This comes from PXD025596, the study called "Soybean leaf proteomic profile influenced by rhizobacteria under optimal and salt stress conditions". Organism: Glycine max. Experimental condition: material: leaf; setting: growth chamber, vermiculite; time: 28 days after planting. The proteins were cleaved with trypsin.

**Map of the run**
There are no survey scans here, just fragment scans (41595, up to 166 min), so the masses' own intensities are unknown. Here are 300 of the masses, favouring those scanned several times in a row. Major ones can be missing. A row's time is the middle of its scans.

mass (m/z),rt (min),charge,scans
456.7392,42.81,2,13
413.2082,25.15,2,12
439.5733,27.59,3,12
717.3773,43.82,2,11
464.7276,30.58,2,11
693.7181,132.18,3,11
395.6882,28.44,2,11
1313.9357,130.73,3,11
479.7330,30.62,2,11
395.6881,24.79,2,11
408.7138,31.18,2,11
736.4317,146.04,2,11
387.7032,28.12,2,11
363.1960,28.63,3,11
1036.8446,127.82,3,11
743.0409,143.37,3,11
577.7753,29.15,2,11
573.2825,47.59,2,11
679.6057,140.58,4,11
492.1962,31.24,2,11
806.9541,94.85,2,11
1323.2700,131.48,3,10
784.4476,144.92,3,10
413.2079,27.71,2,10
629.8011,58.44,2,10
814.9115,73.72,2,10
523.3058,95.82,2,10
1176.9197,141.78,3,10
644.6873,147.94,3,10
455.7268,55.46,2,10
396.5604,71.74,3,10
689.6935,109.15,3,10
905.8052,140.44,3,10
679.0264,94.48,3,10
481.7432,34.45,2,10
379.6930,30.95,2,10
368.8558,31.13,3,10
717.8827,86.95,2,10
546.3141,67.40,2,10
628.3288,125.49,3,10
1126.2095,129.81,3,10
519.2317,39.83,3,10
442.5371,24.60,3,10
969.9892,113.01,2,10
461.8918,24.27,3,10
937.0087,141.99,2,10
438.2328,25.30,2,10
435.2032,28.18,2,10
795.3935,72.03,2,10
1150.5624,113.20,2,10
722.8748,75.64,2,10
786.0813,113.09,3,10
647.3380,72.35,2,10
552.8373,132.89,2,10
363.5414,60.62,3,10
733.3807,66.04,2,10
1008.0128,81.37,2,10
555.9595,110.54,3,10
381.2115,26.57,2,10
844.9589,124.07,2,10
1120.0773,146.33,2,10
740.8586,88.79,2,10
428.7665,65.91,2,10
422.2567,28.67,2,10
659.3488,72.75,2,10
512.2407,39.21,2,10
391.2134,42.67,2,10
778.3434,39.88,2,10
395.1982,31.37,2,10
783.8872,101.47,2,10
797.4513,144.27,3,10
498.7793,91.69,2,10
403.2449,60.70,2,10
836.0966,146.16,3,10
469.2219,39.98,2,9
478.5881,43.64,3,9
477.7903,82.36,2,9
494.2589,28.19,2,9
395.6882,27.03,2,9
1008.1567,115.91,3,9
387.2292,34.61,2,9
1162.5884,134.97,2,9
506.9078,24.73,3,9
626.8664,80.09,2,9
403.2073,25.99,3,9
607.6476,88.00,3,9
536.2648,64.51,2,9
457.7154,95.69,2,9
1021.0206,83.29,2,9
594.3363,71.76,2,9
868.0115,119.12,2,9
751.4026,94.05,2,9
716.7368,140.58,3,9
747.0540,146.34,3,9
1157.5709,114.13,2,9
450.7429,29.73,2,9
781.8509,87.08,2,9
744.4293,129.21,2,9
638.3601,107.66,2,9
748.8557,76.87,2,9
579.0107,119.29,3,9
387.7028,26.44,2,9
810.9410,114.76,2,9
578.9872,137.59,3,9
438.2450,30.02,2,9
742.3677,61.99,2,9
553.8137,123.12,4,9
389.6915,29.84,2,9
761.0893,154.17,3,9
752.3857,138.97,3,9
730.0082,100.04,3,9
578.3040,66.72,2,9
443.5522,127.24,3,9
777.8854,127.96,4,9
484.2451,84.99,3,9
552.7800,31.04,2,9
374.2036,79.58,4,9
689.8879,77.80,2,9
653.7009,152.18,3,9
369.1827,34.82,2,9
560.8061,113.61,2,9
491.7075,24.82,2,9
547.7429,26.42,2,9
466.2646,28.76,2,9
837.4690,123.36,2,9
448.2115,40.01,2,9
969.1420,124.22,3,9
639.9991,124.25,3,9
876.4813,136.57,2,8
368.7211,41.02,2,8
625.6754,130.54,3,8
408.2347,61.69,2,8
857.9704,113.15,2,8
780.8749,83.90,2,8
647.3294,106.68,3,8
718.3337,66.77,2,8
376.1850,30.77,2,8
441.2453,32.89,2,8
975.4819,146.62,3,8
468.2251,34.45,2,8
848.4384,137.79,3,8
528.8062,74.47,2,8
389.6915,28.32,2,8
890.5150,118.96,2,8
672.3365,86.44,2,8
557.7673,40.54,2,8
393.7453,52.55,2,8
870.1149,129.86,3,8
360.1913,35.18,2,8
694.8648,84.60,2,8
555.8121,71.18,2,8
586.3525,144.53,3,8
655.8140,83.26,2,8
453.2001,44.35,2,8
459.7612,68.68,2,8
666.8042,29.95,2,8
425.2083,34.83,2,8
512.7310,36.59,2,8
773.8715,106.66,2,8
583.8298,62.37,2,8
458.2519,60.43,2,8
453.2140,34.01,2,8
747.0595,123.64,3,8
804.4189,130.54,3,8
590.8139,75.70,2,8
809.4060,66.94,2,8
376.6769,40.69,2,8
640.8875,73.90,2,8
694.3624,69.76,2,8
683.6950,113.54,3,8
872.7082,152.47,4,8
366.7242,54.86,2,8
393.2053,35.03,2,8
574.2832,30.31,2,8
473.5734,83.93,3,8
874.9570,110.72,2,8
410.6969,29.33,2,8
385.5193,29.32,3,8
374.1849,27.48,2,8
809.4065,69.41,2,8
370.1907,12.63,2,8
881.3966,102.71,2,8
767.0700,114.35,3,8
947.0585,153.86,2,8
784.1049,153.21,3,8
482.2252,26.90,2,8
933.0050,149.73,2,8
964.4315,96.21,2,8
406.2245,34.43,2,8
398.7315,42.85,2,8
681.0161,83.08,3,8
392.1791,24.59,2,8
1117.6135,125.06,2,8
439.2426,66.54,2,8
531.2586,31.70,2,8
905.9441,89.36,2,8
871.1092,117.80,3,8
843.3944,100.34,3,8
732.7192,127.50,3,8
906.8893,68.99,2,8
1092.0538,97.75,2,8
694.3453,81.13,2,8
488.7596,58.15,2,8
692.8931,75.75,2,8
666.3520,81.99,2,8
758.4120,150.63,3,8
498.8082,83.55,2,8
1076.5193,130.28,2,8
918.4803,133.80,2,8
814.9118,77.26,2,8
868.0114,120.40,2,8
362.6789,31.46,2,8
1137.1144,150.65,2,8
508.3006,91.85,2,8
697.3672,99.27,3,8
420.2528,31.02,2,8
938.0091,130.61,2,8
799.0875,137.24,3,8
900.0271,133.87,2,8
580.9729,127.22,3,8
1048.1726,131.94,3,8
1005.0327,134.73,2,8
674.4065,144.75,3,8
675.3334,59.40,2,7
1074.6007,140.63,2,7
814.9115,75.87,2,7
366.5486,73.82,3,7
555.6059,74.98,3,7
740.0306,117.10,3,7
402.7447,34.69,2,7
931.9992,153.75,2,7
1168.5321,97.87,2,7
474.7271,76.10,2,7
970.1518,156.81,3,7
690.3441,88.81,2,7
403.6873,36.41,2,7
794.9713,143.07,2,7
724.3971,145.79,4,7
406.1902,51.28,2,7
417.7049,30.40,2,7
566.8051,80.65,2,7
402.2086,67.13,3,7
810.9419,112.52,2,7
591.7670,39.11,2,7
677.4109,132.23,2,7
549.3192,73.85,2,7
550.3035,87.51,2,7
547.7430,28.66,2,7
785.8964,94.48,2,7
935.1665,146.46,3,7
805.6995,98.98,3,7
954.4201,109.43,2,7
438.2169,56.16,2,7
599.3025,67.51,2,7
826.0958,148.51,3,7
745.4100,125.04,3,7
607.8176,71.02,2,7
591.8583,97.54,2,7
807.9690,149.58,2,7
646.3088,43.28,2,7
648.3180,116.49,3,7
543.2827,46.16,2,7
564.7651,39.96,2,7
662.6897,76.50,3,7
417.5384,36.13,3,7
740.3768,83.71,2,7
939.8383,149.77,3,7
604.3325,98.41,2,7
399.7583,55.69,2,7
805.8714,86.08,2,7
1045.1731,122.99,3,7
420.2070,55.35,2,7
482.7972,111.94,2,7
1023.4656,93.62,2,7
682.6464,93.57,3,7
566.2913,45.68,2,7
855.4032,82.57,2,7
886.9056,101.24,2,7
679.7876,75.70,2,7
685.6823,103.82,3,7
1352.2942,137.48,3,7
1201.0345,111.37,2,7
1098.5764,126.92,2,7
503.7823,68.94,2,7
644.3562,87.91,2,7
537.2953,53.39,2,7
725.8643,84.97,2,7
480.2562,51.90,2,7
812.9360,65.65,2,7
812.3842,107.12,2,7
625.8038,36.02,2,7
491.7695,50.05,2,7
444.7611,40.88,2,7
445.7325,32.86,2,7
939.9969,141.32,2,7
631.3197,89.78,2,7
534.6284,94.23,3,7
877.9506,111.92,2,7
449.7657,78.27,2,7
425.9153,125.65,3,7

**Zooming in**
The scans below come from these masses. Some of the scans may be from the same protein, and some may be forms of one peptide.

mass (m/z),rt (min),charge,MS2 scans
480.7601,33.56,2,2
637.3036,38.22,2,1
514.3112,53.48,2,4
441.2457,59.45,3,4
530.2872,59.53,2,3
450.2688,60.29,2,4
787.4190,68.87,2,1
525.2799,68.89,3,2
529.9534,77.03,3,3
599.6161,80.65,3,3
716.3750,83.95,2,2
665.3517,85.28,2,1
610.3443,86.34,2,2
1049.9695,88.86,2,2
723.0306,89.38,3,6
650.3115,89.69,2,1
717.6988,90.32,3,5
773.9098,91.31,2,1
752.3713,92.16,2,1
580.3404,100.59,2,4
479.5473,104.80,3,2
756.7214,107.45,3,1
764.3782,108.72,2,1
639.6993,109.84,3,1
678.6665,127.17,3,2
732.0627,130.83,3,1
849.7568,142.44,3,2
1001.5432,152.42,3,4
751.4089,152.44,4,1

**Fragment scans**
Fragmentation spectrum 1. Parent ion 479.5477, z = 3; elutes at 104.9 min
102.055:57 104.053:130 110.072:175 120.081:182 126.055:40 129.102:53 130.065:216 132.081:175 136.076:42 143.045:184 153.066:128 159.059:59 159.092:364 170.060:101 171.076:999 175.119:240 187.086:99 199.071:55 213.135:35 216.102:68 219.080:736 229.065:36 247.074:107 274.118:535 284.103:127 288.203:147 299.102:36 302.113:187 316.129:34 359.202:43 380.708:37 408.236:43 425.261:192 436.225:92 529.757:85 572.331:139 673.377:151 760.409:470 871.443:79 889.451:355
Shortlist:
- DMDWESTFHLR (confidence 0.99)
From: aminocyclopropanecarboxylate oxidase (LOC100814810, A0A0R0L1Z4)
Assignments: y1+ at 175.119, y2+ at 288.203, y3+ at 425.261, y3++ at 213.135, y4+ at 572.331, y5+ at 673.377, y6+ at 760.409, y6++ at 380.708, y7+ at 889.451, b2+ at 247.074, y3-NH3+ at 408.236, y7-H2O+ at 871.443, y7-H2O++ at 436.225, y8-NH3++ at 529.757, b2-H2O+ at 229.065, a2+ at 219.080, DW-CO internal at 274.118, DW internal at 302.113, WE internal at 316.129, imm. E at 102.055, imm. M at 104.053, imm. H at 110.072, imm. F at 120.081, imm. W at 159.092

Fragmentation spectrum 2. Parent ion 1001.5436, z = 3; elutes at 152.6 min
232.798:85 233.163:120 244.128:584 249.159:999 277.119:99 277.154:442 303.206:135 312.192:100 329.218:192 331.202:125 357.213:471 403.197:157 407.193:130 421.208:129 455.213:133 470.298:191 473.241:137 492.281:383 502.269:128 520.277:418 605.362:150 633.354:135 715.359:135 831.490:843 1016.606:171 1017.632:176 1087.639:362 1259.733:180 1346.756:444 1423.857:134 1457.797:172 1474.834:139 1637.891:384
Shortlist:
- YLSGVILFEETLYQSTAAGKPFVEVLK (confidence 0.90)
From: Fructose-bisphosphate aldolase (LOC100778363, I1MB71)
Assignments: y7+ at 831.490, y9+ at 1016.606, y10+ at 1087.639, y12+ at 1259.733, y13+ at 1346.756, y14+ at 1474.834, y15+ at 1637.891, b2+ at 277.154, b4+ at 421.208, b5+ at 520.277, b6+ at 633.354, y4-H2O+ at 470.298, y14-NH3+ at 1457.797, b4-H2O+ at 403.197, b5-H2O+ at 502.269, a2+ at 249.159, a5+ at 492.281, a6+ at 605.362, SGV internal at 244.128, FE internal at 277.119, LSGV internal at 357.213, PFVE internal at 473.241

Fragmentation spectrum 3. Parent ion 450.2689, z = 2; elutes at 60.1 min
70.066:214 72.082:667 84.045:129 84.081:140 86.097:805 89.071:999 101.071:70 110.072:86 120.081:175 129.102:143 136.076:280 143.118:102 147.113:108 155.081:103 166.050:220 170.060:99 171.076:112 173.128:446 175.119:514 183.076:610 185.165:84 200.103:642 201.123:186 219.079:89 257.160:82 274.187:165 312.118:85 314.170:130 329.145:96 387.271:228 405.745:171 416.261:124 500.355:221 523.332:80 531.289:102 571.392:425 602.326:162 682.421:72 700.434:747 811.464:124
Shortlist:
- AQEALLVR (confidence 0.99)
From: Fructose-bisphosphate aldolase (LOC100778363, I1MB71)
Assignments: y1+ at 175.119, y2+ at 274.187, y3+ at 387.271, y4+ at 500.355, y5+ at 571.392, y6+ at 700.434, b2+ at 200.103, b3+ at 329.145, y2-NH3+ at 257.160, y6-H2O+ at 682.421, y7-NH3+ at 811.464, y7-H2O++ at 405.745, b2-NH3+ at 183.076, b3-NH3+ at 312.118, EAL internal at 314.170, imm. V at 72.082, imm. E-H2O at 84.045, imm. L/I at 86.097, imm. Q at 101.071

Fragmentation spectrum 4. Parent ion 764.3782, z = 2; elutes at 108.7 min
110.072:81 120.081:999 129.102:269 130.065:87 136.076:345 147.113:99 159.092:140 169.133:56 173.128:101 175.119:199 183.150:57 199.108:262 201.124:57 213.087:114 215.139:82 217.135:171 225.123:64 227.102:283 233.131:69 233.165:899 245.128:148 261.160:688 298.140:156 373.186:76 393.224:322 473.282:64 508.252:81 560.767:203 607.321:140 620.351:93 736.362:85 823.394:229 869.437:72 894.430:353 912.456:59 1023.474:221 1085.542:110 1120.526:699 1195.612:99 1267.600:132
Shortlist:
- IFFPEASEVDFAR (confidence 0.99)
From: DUF1995 domain-containing protein (LOC100805878, I1J818)
Assignments: y1+ at 175.119, y3+ at 393.224, y4+ at 508.252, y5+ at 607.321, y6+ at 736.362, y7+ at 823.394, y8+ at 894.430, y9+ at 1023.474, y10+ at 1120.526, y10++ at 560.767, y11+ at 1267.600, b2+ at 261.160, a2+ at 233.165, PE-CO internal at 199.108, FP-CO internal at 217.135, PE internal at 227.102, FP internal at 245.128, PEA internal at 298.140, imm. F at 120.081

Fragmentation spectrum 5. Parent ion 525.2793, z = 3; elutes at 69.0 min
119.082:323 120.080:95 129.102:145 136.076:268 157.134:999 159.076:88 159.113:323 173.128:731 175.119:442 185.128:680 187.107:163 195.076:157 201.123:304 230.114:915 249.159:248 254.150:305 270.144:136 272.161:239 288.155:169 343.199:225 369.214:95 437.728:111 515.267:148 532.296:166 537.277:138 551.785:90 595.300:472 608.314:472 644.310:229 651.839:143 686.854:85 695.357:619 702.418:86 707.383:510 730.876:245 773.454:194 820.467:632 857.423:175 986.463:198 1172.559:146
Shortlist:
- LASISVENVESNRR (confidence 0.99)
From: Fructose-bisphosphate aldolase (LOC100778363, I1MB71)
Assignments: y1+ at 175.119, y4+ at 532.296, y7++ at 437.728, y9++ at 551.785, y10++ at 595.300, y11++ at 651.839, y12++ at 695.357, y13++ at 730.876, b2+ at 185.128, b3+ at 272.161, y4-NH3+ at 515.267, y5-NH3+ at 644.310, y7-NH3+ at 857.423, y8-NH3+ at 986.463, y10-NH3+ at 1172.559, b3-H2O+ at 254.150, a2+ at 157.134, AS internal at 159.076, SV-CO internal at 159.113, SI-CO internal at 173.128, SV internal at 187.107, SI internal at 201.123, SIS-H2O internal at 270.144, SIS internal at 288.155

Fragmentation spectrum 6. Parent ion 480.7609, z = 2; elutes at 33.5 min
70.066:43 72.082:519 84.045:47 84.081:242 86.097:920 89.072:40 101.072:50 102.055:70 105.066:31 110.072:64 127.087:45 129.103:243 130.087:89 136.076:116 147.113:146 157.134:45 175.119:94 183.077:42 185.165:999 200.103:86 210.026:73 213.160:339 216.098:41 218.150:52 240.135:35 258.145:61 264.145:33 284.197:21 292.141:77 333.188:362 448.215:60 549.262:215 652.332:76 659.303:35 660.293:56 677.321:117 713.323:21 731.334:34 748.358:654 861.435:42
Shortlist:
- VIAQTDGTR (confidence 0.99)
From: aminocyclopropanecarboxylate oxidase (LOC100814810, A0A0R0L1Z4)
Assignments: y1+ at 175.119, y3+ at 333.188, y4+ at 448.215, y5+ at 549.262, y6+ at 677.321, y7+ at 748.358, y8+ at 861.435, b2+ at 213.160, b3+ at 284.197, y4-NH3++ at 216.098, y6-NH3+ at 660.293, y7-NH3+ at 731.334, a2+ at 185.165, AQ internal at 200.103, imm. V at 72.082, imm. Q-NH3 at 84.045, imm. L/I at 86.097, imm. Q at 101.072

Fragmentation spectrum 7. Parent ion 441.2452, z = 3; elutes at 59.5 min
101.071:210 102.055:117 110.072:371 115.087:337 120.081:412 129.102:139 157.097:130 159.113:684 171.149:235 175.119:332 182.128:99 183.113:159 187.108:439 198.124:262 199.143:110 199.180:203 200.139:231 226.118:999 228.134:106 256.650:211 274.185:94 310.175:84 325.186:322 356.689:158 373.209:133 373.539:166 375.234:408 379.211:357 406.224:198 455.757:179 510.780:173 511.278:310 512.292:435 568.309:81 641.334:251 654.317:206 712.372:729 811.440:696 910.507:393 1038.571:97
Shortlist:
- VSPQVVAEHTVR (confidence 0.99)
From: Fructose-bisphosphate aldolase (LOC100778363, I1MB71)
Assignments: y1+ at 175.119, y2+ at 274.185, y3+ at 375.234, y4+ at 512.292, y4++ at 256.650, y5+ at 641.334, y6+ at 712.372, y6++ at 356.689, y7+ at 811.440, y7++ at 406.224, y8+ at 910.507, y8++ at 455.757, y9+ at 1038.571, y10++ at 568.309, y10+++ at 379.211, b2+ at 187.108, y9-H2O++ at 510.780, a2+ at 159.113, VV-CO internal at 171.149, PQ-CO internal at 198.124, VV internal at 199.143, QV-CO internal at 200.139, PQ internal at 226.118, QV internal at 228.134, PQV internal at 325.186, imm. Q at 101.071, imm. E at 102.055, imm. H at 110.072

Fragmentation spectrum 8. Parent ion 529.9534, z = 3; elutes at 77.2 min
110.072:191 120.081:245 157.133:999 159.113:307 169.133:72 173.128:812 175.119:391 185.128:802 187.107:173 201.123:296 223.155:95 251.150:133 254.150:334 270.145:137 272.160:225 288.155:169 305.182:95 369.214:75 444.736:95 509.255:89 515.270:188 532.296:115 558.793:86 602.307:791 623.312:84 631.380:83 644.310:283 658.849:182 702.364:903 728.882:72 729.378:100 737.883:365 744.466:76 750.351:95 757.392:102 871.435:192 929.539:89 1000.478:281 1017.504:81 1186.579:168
Shortlist:
- LASISVENIESNRR (confidence 0.99)
From: a variant or close relative of Fructose-bisphosphate aldolase (LOC100778363, I1MB71)
Assignments: y1+ at 175.119, y4+ at 532.296, y7++ at 444.736, y8+ at 1017.504, y8++ at 509.255, y9++ at 558.793, y10++ at 602.307, y11++ at 658.849, y12++ at 702.364, y13++ at 737.883, b2+ at 185.128, b3+ at 272.160, y4-NH3+ at 515.270, y5-NH3+ at 644.310, y6-NH3+ at 757.392, y7-NH3+ at 871.435, y8-NH3+ at 1000.478, y10-NH3+ at 1186.579, y13-H2O++ at 728.882, b3-H2O+ at 254.150, a2+ at 157.133, SV-CO internal at 159.113, SI-CO internal at 173.128, SV internal at 187.107, SI internal at 201.123, SIS-H2O internal at 270.145, SIS internal at 288.155, y13-H2O++ M+1 at 729.378

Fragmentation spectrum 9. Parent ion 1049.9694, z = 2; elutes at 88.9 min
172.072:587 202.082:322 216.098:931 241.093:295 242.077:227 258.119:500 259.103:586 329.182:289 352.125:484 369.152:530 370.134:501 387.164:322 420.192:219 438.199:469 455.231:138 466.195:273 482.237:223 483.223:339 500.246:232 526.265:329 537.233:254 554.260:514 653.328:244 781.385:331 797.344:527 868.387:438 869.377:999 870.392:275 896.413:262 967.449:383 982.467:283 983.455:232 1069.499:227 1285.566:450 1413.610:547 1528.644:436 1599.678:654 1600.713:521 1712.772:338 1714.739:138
Shortlist:
- GNSQLADGASESLHVSNYSY (confidence 0.99)
From: a variant or close relative of Fructose-bisphosphate aldolase (LOC100778363, I1MB71)
Assignments: y7+ at 869.377, y8+ at 982.467, y9+ at 1069.499, y11+ at 1285.566, y13+ at 1413.610, y14+ at 1528.644, y15+ at 1599.678, y16+ at 1712.772, b2+ at 172.072, b3+ at 259.103, b4+ at 387.164, b5+ at 500.246, b3-H2O+ at 241.093, b3-NH3+ at 242.077, b4-H2O+ at 369.152, b4-NH3+ at 370.134, b5-H2O+ at 482.237, b5-NH3+ at 483.223, b6-NH3+ at 554.260, b9-NH3+ at 797.344, NS internal at 202.082, SQ internal at 216.098, SQL internal at 329.182

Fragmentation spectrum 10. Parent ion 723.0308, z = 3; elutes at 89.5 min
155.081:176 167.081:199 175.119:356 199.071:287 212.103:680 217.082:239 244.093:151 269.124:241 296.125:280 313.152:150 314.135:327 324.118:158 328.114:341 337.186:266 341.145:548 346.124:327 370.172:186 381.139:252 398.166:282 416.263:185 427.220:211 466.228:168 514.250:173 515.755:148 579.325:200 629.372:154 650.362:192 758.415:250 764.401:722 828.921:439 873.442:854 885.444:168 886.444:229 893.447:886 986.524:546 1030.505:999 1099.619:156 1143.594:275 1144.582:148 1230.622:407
Shortlist:
- IGPNEPSELSIHENAYGLAR (confidence 0.99)
From: a variant or close relative of Fructose-bisphosphate aldolase (LOC100778363, I1MB71)
Assignments: y1+ at 175.119, y4+ at 416.263, y5+ at 579.325, y6+ at 650.362, y7+ at 764.401, y8+ at 893.447, y9+ at 1030.505, y9++ at 515.755, y10+ at 1143.594, y11+ at 1230.622, y15++ at 828.921, GPN internal at 269.124, EPS-H2O internal at 296.125, EPS internal at 314.135, PNE internal at 341.145, GPNE internal at 398.166, PSEL internal at 427.220, PSELS internal at 514.250
Probably co-isolated: ESELIDENALGVR, 2+, precursor 722.87. Ions: b2+ at 217.082, b3+ at 346.124, y6+ at 629.372, y7+ at 758.415, y8+ at 873.442, y9+ at 986.524

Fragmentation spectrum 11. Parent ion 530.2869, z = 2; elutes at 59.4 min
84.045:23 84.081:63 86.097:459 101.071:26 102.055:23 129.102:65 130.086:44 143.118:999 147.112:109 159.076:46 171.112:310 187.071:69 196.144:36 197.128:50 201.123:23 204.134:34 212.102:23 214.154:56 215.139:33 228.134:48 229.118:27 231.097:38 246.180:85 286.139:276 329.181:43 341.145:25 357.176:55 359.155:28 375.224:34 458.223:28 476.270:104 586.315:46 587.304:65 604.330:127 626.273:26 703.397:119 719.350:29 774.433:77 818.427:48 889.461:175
Shortlist:
- GLDAVQTEVK (confidence 0.99)
From: aminocyclopropanecarboxylate oxidase (LOC100814810, A0A0R0L1Z4)
Assignments: y1+ at 147.112, y2+ at 246.180, y3+ at 375.224, y4+ at 476.270, y5+ at 604.330, y6+ at 703.397, y7+ at 774.433, y8+ at 889.461, b2+ at 171.112, b3+ at 286.139, b4+ at 357.176, y1-H2O+ at 129.102, y1-NH3+ at 130.086, y5-H2O+ at 586.315, y5-NH3+ at 587.304, a2+ at 143.118, a4+ at 329.181, DA-CO internal at 159.076, DA internal at 187.071, LD-CO internal at 201.123, VQ internal at 228.134, LD internal at 229.118, TE internal at 231.097, QTE-H2O internal at 341.145, QTE internal at 359.155, VQTE internal at 458.223, imm. E-H2O at 84.045, imm. K-NH3 at 84.081, imm. L/I at 86.097, imm. Q at 101.071, imm. E at 102.055

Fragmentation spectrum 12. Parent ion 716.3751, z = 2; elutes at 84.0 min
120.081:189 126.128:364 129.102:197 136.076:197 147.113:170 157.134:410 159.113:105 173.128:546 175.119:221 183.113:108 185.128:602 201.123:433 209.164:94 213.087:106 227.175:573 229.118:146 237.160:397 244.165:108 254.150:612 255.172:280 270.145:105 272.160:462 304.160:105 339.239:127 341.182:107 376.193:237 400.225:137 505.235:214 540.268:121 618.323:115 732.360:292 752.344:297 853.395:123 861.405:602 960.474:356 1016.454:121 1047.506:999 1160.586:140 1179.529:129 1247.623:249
Compared with scan 8, this peptide measures about 156.10 Da lighter. Shared peaks include that scan's b2+, b3+ and y1+. Shifted by that mass: scan 8's y4+ to 376.193 (y3+ here), y8+ to 861.405 (y7+ here).
Shortlist:
- LASISVENIESNR (confidence 0.99)
From: a variant or close relative of Fructose-bisphosphate aldolase (LOC100778363, I1MB71)
Assignments: y1+ at 175.119, y3+ at 376.193, y4+ at 505.235, y5+ at 618.323, y6+ at 732.360, y7+ at 861.405, y8+ at 960.474, y9+ at 1047.506, y10+ at 1160.586, y11+ at 1247.623, b2+ at 185.128, b3+ at 272.160, b3-H2O+ at 254.150, a2+ at 157.134, a3+ at 244.165, SI-CO internal at 173.128, SI-H2O internal at 183.113, SI internal at 201.123, VE internal at 229.118

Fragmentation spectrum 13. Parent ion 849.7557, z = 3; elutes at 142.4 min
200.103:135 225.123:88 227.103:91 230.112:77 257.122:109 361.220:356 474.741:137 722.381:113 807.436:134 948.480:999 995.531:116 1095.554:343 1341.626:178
Shortlist:
- EQLHSLVTQAVDMFPEFVDSVR (confidence 0.90)
From: RRM domain-containing protein (LOC100792637, I1JIR8)
Assignments: y3+ at 361.220, y6+ at 722.381, y8+ at 948.480, y8++ at 474.741, y9+ at 1095.554, y11+ at 1341.626, b7+ at 807.436, a2+ at 230.112, QA internal at 200.103, PE internal at 227.103

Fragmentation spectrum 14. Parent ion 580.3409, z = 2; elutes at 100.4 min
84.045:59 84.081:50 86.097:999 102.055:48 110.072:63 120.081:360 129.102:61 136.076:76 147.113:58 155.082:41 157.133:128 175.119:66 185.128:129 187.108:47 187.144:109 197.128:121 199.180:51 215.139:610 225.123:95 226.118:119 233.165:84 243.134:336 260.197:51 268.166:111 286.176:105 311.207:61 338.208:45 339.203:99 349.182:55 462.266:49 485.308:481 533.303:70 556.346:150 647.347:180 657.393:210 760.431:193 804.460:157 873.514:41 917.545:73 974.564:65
Shortlist:
- ELLFTAPGALK (confidence 0.99)
From: Fructose-bisphosphate aldolase (LOC100778363, I1MB71)
Assignments: y1+ at 147.113, y2+ at 260.197, y5+ at 485.308, y6+ at 556.346, y7+ at 657.393, y8+ at 804.460, y9+ at 917.545, b2+ at 243.134, y1-H2O+ at 129.102, b2-H2O+ at 225.123, b3-H2O+ at 338.208, a1+ at 102.055, a2+ at 215.139, PG internal at 155.082, AL-CO internal at 157.133, AL internal at 185.128, APG internal at 226.118, PGAL internal at 339.203, imm. E-H2O at 84.045, imm. K-NH3 at 84.081, imm. L/I at 86.097, imm. F at 120.081

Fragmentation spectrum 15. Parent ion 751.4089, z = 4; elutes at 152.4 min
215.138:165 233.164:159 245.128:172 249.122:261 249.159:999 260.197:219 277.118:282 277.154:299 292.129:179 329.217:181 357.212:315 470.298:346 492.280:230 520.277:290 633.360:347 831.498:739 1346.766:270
Same neutral mass as scan 2, at another charge and at about the same time. Shared peaks include that scan's b2+, b5+, b6+, y7+ and y13+.
Shortlist:
- YLSGVILFEETLYQSTAAGKPFVEVLK (confidence 0.90)
From: Fructose-bisphosphate aldolase (LOC100778363, I1MB71)
Assignments: y2+ at 260.197, y7+ at 831.498, y13+ at 1346.766, y14+++ at 492.280, b2+ at 277.154, b5+ at 520.277, b6+ at 633.360, y4-H2O+ at 470.298, a2+ at 249.159, TL internal at 215.138, PF internal at 245.128, FE-CO internal at 249.122, FE internal at 277.118, YQ internal at 292.129, LSGV internal at 357.212

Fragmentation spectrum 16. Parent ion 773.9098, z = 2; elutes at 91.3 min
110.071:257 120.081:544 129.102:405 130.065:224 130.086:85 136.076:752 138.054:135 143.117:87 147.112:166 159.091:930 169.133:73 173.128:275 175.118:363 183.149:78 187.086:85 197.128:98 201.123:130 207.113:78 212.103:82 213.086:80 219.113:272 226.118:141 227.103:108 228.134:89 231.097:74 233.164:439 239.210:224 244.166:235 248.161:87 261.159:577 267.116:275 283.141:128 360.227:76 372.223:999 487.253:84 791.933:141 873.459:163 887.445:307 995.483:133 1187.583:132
Shortlist:
- IFVSNVSAEIDPQK (confidence 0.90)
From: RRM domain-containing protein (LOC100792637, I1JIR8)
Assignments: y1+ at 147.112, y3+ at 372.223, y4+ at 487.253, y8+ at 887.445, y11+ at 1187.583, b2+ at 261.159, b3+ at 360.227, y1-H2O+ at 129.102, y1-NH3+ at 130.086, a2+ at 233.164, imm. F at 120.081

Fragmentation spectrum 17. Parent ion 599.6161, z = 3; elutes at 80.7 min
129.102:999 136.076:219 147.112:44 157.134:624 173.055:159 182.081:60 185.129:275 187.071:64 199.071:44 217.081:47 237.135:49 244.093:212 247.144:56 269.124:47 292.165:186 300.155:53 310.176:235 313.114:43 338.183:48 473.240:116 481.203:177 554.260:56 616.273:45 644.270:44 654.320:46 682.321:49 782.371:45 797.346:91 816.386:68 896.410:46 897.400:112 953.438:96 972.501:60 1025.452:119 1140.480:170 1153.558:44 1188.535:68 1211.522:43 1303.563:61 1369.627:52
Shortlist:
- LADGASESLHVEDYKY (confidence 0.99)
From: Fructose-bisphosphate aldolase (LOC100778363, I1MB71)
Assignments: y1+ at 182.081, y2+ at 310.176, y3+ at 473.240, y6+ at 816.386, y7+ at 953.438, y9+ at 1153.558, y11+ at 1369.627, b2+ at 185.129, b3+ at 300.155, y2-H2O+ at 292.165, a2+ at 157.134, ADG internal at 244.093, SLH internal at 338.183, HVED internal at 481.203, imm. Y at 136.076

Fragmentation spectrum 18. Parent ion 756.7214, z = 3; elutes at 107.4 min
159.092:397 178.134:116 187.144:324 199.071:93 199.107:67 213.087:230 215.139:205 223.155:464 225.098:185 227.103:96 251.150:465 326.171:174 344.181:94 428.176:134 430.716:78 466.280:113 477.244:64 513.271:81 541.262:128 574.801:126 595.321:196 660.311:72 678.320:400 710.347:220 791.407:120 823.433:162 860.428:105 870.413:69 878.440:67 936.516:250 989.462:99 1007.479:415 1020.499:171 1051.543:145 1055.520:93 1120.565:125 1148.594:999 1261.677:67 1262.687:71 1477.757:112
Shortlist:
- HLPESNISEIPDLIDEYRK (confidence 0.99)
From: aminocyclopropanecarboxylate oxidase (LOC100814810, A0A0R0L1Z4)
Assignments: y3+ at 466.280, y4+ at 595.321, y5+ at 710.347, y6+ at 823.433, y7+ at 936.516, y8+ at 1051.543, y9+ at 1148.594, y9++ at 574.801, y10+ at 1261.677, y12+ at 1477.757, b2+ at 251.150, b4+ at 477.244, b6+ at 678.320, b7+ at 791.407, b8+ at 878.440, b9+ at 1007.479, b10+ at 1120.565, b6-H2O+ at 660.311, b8-H2O+ at 860.428, b8-H2O++ at 430.716, b9-H2O+ at 989.462, a2+ at 223.155, PE-CO internal at 199.107, PD internal at 213.087, PE internal at 227.103, IPD internal at 326.171, PESN internal at 428.176, PESNI internal at 541.262, y10+ M+1 at 1262.687

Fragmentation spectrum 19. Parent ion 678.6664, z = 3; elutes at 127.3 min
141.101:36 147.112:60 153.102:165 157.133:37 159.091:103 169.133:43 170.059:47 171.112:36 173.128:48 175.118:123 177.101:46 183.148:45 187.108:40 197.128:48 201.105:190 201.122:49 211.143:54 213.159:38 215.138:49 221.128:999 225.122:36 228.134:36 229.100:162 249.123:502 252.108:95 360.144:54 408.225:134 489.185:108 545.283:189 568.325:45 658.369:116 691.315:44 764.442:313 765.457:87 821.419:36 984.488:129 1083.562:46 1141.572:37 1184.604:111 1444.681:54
Shortlist:
- TFLPMMETVYYIHNFK (confidence 0.99)
From: DUF1995 domain-containing protein (LOC100805878, I1J818)
Assignments: y1+ at 147.112, y3+ at 408.225, y4+ at 545.283, y5+ at 658.369, y6+ at 821.419, y7+ at 984.488, y8+ at 1083.562, y9+ at 1184.604, y11+ at 1444.681, b2+ at 249.123, a2+ at 221.128, TV-CO internal at 173.128, LP-CO internal at 183.148, PM-CO internal at 201.105, TV internal at 201.122, LP internal at 211.143, PM internal at 229.100, HN internal at 252.108, PMME internal at 489.185

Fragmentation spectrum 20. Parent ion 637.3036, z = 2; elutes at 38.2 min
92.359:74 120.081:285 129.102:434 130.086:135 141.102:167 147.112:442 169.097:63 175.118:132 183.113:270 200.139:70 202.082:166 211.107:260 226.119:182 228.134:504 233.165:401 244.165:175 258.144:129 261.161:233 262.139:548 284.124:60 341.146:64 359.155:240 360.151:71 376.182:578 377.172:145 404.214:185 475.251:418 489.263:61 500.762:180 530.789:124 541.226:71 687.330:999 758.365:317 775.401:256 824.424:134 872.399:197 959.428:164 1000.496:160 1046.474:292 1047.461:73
Shortlist:
- LNSSNAPDAGAEK (confidence 0.99)
From: Clu domain-containing protein (LOC100792534, I1KDG4)
Assignments: y1+ at 147.112, y4+ at 404.214, y5+ at 475.251, y7+ at 687.330, y8+ at 758.365, y11+ at 1046.474, b2+ at 228.134, y1-H2O+ at 129.102, y1-NH3+ at 130.086, y2-H2O+ at 258.144, b2-NH3+ at 211.107, a2+ at 200.139, AP-CO internal at 141.102, AP internal at 169.097, NS internal at 202.082, APD internal at 284.124, PDAG internal at 341.146, SSNA internal at 360.151, PDAGAE internal at 541.226

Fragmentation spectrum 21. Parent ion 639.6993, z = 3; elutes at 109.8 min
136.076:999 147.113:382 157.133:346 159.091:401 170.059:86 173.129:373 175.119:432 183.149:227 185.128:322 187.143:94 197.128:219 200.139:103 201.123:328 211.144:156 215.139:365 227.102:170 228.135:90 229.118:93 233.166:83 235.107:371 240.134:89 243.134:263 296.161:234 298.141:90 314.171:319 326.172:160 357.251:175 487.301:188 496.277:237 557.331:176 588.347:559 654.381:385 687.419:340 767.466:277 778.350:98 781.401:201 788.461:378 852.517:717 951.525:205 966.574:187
Shortlist:
- KVTPEVIAQYTVTALQR (confidence 0.99)
From: a variant or close relative of Fructose-bisphosphate aldolase (LOC100778363, I1MB71)
Assignments: y1+ at 175.119, y4+ at 487.301, y5+ at 588.347, y6+ at 687.419, y7+ at 788.461, y8+ at 951.525, b6+ at 654.381, b7+ at 767.466, b2-NH3+ at 211.144, PEV internal at 326.172, imm. Y at 136.076

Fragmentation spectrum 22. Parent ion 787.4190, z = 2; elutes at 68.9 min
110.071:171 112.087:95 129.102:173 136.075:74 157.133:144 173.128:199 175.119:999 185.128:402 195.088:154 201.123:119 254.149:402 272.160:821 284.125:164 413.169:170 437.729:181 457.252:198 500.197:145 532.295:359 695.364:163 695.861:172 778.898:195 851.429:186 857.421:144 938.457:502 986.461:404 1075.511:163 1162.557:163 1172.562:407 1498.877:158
The same neutral mass as scan 5, at another charge and at about the same time. The peaks in common include scan 5's b2+, b3+, y1+, y4+, y7++ and y12++.
Shortlist:
- LASISVENVESNRR (confidence 0.90)
From: Fructose-bisphosphate aldolase (LOC100778363, I1MB71)
Assignments: y1+ at 175.119, y4+ at 532.295, y7++ at 437.729, y12++ at 695.364, b2+ at 185.128, b3+ at 272.160, y7-NH3+ at 857.421, y8-NH3+ at 986.461, y10-NH3+ at 1172.562, b3-H2O+ at 254.149, a2+ at 157.133, parent-NH3++ at 778.898, SI-CO internal at 173.128, SI internal at 201.123, imm. R-NH3 at 112.087, y12++ M+1 at 695.861

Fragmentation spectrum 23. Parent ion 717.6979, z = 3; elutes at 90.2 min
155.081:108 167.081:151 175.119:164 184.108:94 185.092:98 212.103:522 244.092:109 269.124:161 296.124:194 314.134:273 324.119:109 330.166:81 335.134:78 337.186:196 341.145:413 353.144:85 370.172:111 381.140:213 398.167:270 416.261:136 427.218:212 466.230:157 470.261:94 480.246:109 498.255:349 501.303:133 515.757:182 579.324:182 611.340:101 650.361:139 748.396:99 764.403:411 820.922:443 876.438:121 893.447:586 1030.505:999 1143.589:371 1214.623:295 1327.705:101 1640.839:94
Shortlist:
- IGPNEPSELAIHENAYGLAR (confidence 0.99)
From: Fructose-bisphosphate aldolase (LOC100778363, I1MB71)
Assignments: y1+ at 175.119, y4+ at 416.261, y5+ at 579.324, y6+ at 650.361, y7+ at 764.403, y8+ at 893.447, y9+ at 1030.505, y9++ at 515.757, y10+ at 1143.589, y11+ at 1214.623, y12+ at 1327.705, y15+ at 1640.839, y15++ at 820.922, GP internal at 155.081, PS-H2O internal at 167.081, PN-CO internal at 184.108, PS internal at 185.092, PN internal at 212.103, NE internal at 244.092, GPN internal at 269.124, EPS-H2O internal at 296.124, EPS internal at 314.134, SEL internal at 330.166, PNE internal at 341.145, GPNE internal at 398.167, PSEL internal at 427.218, PSELA internal at 498.255, PSELAI internal at 611.340

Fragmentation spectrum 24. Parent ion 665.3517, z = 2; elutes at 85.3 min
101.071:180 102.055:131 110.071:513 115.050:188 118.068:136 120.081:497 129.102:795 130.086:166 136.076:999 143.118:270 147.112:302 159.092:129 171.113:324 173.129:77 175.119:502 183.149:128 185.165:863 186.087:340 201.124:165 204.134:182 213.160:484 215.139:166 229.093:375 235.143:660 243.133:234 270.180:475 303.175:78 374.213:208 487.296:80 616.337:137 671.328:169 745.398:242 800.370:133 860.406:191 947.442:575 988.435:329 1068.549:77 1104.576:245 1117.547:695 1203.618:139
Shortlist:
- VLGLSDEELAQR (confidence 0.99)
From: a variant or close relative of Clu domain-containing protein (LOC100792534, I1KDG4)
Assignments: y1+ at 175.119, y2+ at 303.175, y3+ at 374.213, y4+ at 487.296, y5+ at 616.337, y7+ at 860.406, y8+ at 947.442, y10+ at 1117.547, b2+ at 213.160, b3+ at 270.180, a2+ at 185.165, imm. Q at 101.071, imm. E at 102.055

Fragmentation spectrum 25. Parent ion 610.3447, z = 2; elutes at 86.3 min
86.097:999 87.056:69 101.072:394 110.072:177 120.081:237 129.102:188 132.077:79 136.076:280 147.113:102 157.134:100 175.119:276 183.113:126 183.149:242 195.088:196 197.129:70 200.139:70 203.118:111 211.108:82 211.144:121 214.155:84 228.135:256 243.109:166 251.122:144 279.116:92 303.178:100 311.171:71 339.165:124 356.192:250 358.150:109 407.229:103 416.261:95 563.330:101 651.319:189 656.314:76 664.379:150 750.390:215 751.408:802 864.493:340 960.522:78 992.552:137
Shortlist:
- LNQISTFIQR (confidence 0.99)
From: Cytochrome c oxidase subunit 2, mitochondrial (COX2, Q02226)
Assignments: y1+ at 175.119, y2+ at 303.178, y3+ at 416.261, y4+ at 563.330, y5+ at 664.379, y6+ at 751.408, y7+ at 864.493, y8+ at 992.552, b2+ at 228.135, b3+ at 356.192, b2-NH3+ at 211.108, b3-NH3+ at 339.165, a2+ at 200.139, NQ internal at 243.109, imm. L/I at 86.097, imm. N at 87.056, imm. Q at 101.072, imm. F at 120.081

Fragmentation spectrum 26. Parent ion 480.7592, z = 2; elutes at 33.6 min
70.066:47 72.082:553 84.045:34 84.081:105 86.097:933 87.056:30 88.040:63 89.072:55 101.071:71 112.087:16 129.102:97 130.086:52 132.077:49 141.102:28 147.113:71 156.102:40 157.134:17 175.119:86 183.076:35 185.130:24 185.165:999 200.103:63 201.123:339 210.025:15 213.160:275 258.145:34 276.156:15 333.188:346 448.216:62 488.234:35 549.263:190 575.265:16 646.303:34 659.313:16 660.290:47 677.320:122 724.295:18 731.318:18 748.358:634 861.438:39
The same precursor as scan 6 and at about the same time. Shared peaks include scan 6's b2+, y1+, y3+, y4+, y5+, y6+, y7+ and y8+.
Shortlist:
- VIAQTDGTR (confidence 0.99)
From: aminocyclopropanecarboxylate oxidase (LOC100814810, A0A0R0L1Z4)
Assignments: y1+ at 175.119, y3+ at 333.188, y4+ at 448.216, y5+ at 549.263, y6+ at 677.320, y7+ at 748.358, y8+ at 861.438, b2+ at 213.160, y6-H2O+ at 659.313, y6-NH3+ at 660.290, a2+ at 185.165, IA-CO internal at 157.134, IA internal at 185.130, AQ internal at 200.103, imm. V at 72.082, imm. Q-NH3 at 84.045, imm. L/I at 86.097, imm. D at 88.040, imm. Q at 101.071, imm. R-NH3 at 112.087

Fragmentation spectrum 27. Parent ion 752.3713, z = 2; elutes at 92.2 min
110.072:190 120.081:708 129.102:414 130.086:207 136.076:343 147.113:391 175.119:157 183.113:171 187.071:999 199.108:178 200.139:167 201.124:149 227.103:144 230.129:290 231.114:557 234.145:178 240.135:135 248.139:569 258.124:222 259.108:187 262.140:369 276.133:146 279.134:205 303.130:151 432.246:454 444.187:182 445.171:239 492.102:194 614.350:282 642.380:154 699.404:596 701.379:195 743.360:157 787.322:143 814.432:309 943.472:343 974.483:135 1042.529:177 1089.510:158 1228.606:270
Shortlist:
- QFGEVEDGPLGLDK (confidence 0.99)
From: RRM domain-containing protein (LOC100792637, I1JIR8)
Assignments: y1+ at 147.113, y2+ at 262.140, y4+ at 432.246, y6+ at 642.380, y7+ at 699.404, y8+ at 814.432, y9+ at 943.472, y10+ at 1042.529, y12+ at 1228.606, b2+ at 276.133, y1-H2O+ at 129.102, y1-NH3+ at 130.086, b2-H2O+ at 258.124, b2-NH3+ at 259.108, b4-H2O+ at 444.187, b4-NH3+ at 445.171, b7-H2O+ at 787.322, a2+ at 248.139, parent-H2O++ at 743.360, GE internal at 187.071, imm. F at 120.081

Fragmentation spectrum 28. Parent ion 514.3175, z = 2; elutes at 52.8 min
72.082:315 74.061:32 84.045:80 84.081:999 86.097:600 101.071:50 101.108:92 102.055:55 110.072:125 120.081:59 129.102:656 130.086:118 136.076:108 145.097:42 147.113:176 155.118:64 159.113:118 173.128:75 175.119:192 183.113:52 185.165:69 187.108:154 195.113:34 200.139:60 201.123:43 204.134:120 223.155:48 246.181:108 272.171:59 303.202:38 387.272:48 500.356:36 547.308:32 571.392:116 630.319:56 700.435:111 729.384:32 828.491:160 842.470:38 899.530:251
Compared with scan 3, the neutral mass is about 128.10 Da heavier. The peaks in common include that scan's y1+, y3+, y4+, y5+ and y6+.
Shortlist:
- KAQEALLVR (confidence 0.99)
From: Fructose-bisphosphate aldolase (LOC100778363, I1MB71)
Assignments: y1+ at 175.119, y3+ at 387.272, y4+ at 500.356, y5+ at 571.392, y6+ at 700.435, y7+ at 828.491, y8+ at 899.530, b2+ at 200.139, b2-NH3+ at 183.113, a1+ at 101.108, imm. V at 72.082, imm. E-H2O at 84.045, imm. K-NH3 at 84.081, imm. L/I at 86.097, imm. Q at 101.071, imm. E at 102.055

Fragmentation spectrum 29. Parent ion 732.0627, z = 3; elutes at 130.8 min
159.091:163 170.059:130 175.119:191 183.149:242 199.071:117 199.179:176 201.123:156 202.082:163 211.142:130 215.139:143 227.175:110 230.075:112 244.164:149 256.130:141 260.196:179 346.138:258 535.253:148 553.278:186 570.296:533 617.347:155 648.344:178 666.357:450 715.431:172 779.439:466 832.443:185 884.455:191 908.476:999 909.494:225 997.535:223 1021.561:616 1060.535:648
Shortlist:
- SNIHTLLELLNNSQEDLLK (confidence 0.99)
From: DNA-directed RNA polymerase subunit alpha (rpoA, Q2PMQ3)
Assignments: y2+ at 260.196, y5+ at 617.347, y7+ at 832.443, y9+ at 1060.535, b2+ at 202.082, b5+ at 553.278, b6+ at 666.357, b7+ at 779.439, b8+ at 908.476, b9+ at 1021.561, b5-H2O+ at 535.253, b6-H2O+ at 648.344, LL-CO internal at 199.179, TL internal at 215.139, LL internal at 227.175

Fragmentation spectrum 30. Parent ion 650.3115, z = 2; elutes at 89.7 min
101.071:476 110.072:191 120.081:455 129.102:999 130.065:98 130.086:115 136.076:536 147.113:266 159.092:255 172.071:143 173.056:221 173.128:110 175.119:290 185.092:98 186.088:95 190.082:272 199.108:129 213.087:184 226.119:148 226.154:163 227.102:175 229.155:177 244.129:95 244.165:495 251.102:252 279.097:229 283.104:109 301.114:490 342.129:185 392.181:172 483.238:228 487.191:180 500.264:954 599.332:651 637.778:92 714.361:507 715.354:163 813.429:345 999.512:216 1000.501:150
Shortlist:
- DGQWVDVPPMR (confidence 0.99)
From: aminocyclopropanecarboxylate oxidase (LOC100814810, A0A0R0L1Z4)
Assignments: y1+ at 175.119, y4+ at 500.264, y5+ at 599.332, y6+ at 714.361, y7+ at 813.429, y8+ at 999.512, b2+ at 173.056, b3+ at 301.114, b4+ at 487.191, y4-NH3+ at 483.238, b3-H2O+ at 283.104, GQ internal at 186.088, imm. Q at 101.071, imm. W at 159.092

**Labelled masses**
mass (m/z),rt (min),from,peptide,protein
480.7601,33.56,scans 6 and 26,VIAQTDGTR,aminocyclopropanecarboxylate oxidase (A0A0R0L1Z4)
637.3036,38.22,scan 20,LNSSNAPDAGAEK,Clu domain-containing protein (I1KDG4)
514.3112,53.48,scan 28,KAQEALLVR,Fructose-bisphosphate aldolase (I1MB71)
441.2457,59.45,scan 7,VSPQVVAEHTVR,Fructose-bisphosphate aldolase (I1MB71)
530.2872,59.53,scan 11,GLDAVQTEVK,aminocyclopropanecarboxylate oxidase (A0A0R0L1Z4)
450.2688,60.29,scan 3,AQEALLVR,Fructose-bisphosphate aldolase (I1MB71)
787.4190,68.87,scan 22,LASISVENVESNRR,Fructose-bisphosphate aldolase (I1MB71)
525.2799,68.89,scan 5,LASISVENVESNRR,Fructose-bisphosphate aldolase (I1MB71)
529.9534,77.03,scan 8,LASISVENIESNRR,a variant or close relative of Fructose-bisphosphate aldolase (I1MB71)
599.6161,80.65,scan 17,LADGASESLHVEDYKY,Fructose-bisphosphate aldolase (I1MB71)
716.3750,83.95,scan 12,LASISVENIESNR,a variant or close relative of Fructose-bisphosphate aldolase (I1MB71)
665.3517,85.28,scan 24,VLGLSDEELAQR,a variant or close relative of Clu domain-containing protein (I1KDG4)
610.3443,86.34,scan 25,LNQISTFIQR,COX2
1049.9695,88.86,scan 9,GNSQLADGASESLHVSNYSY,a variant or close relative of Fructose-bisphosphate aldolase (I1MB71)
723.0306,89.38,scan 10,IGPNEPSELSIHENAYGLAR,a variant or close relative of Fructose-bisphosphate aldolase (I1MB71)
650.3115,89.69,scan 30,DGQWVDVPPMR,aminocyclopropanecarboxylate oxidase (A0A0R0L1Z4)
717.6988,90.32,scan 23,IGPNEPSELAIHENAYGLAR,Fructose-bisphosphate aldolase (I1MB71)
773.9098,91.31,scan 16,IFVSNVSAEIDPQK,RRM domain-containing protein (I1JIR8)
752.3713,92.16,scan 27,QFGEVEDGPLGLDK,RRM domain-containing protein (I1JIR8)
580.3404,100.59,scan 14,ELLFTAPGALK,Fructose-bisphosphate aldolase (I1MB71)
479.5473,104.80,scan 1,DMDWESTFHLR,aminocyclopropanecarboxylate oxidase (A0A0R0L1Z4)
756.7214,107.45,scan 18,HLPESNISEIPDLIDEYRK,aminocyclopropanecarboxylate oxidase (A0A0R0L1Z4)
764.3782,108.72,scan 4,IFFPEASEVDFAR,DUF1995 domain-containing protein (I1J818)
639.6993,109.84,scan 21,KVTPEVIAQYTVTALQR,a variant or close relative of Fructose-bisphosphate aldolase (I1MB71)
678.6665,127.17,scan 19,TFLPMMETVYYIHNFK,DUF1995 domain-containing protein (I1J818)
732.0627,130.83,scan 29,SNIHTLLELLNNSQEDLLK,rpoA
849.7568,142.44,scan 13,EQLHSLVTQAVDMFPEFVDSVR,RRM domain-containing protein (I1JIR8)
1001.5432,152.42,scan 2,YLSGVILFEETLYQSTAAGKPFVEVLK,Fructose-bisphosphate aldolase (I1MB71)
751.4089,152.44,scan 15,YLSGVILFEETLYQSTAAGKPFVEVLK,Fructose-bisphosphate aldolase (I1MB71)

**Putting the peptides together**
- Scans 1, 6, 11, 18, 26 and 30: 5 peptides of aminocyclopropanecarboxylate oxidase (LOC100814810, A0A0R0L1Z4). These scans cover residues 73-112, 200-210 and 236-244 of its 315 residues.
- Scans 2, 3, 5, 7, 8, 9, 10, 12, 14, 15, 17, 21, 22, 23 and 28: 13 peptides of Fructose-bisphosphate aldolase (LOC100778363, I1MB71) or of its close relatives.
- Scans 4 and 19: 2 peptides of DUF1995 domain-containing protein (LOC100805878, I1J818). These scans cover residues 147-159 and 260-275 of its 324 residues.
- Scans 13, 16 and 27: 3 peptides of RRM domain-containing protein (LOC100792637, I1JIR8). These scans cover residues 140-161, 269-282 and 289-302 of its 496 residues.
- Scans 20 and 24: 2 peptides of Clu domain-containing protein (LOC100792534, I1KDG4) or of its close relatives.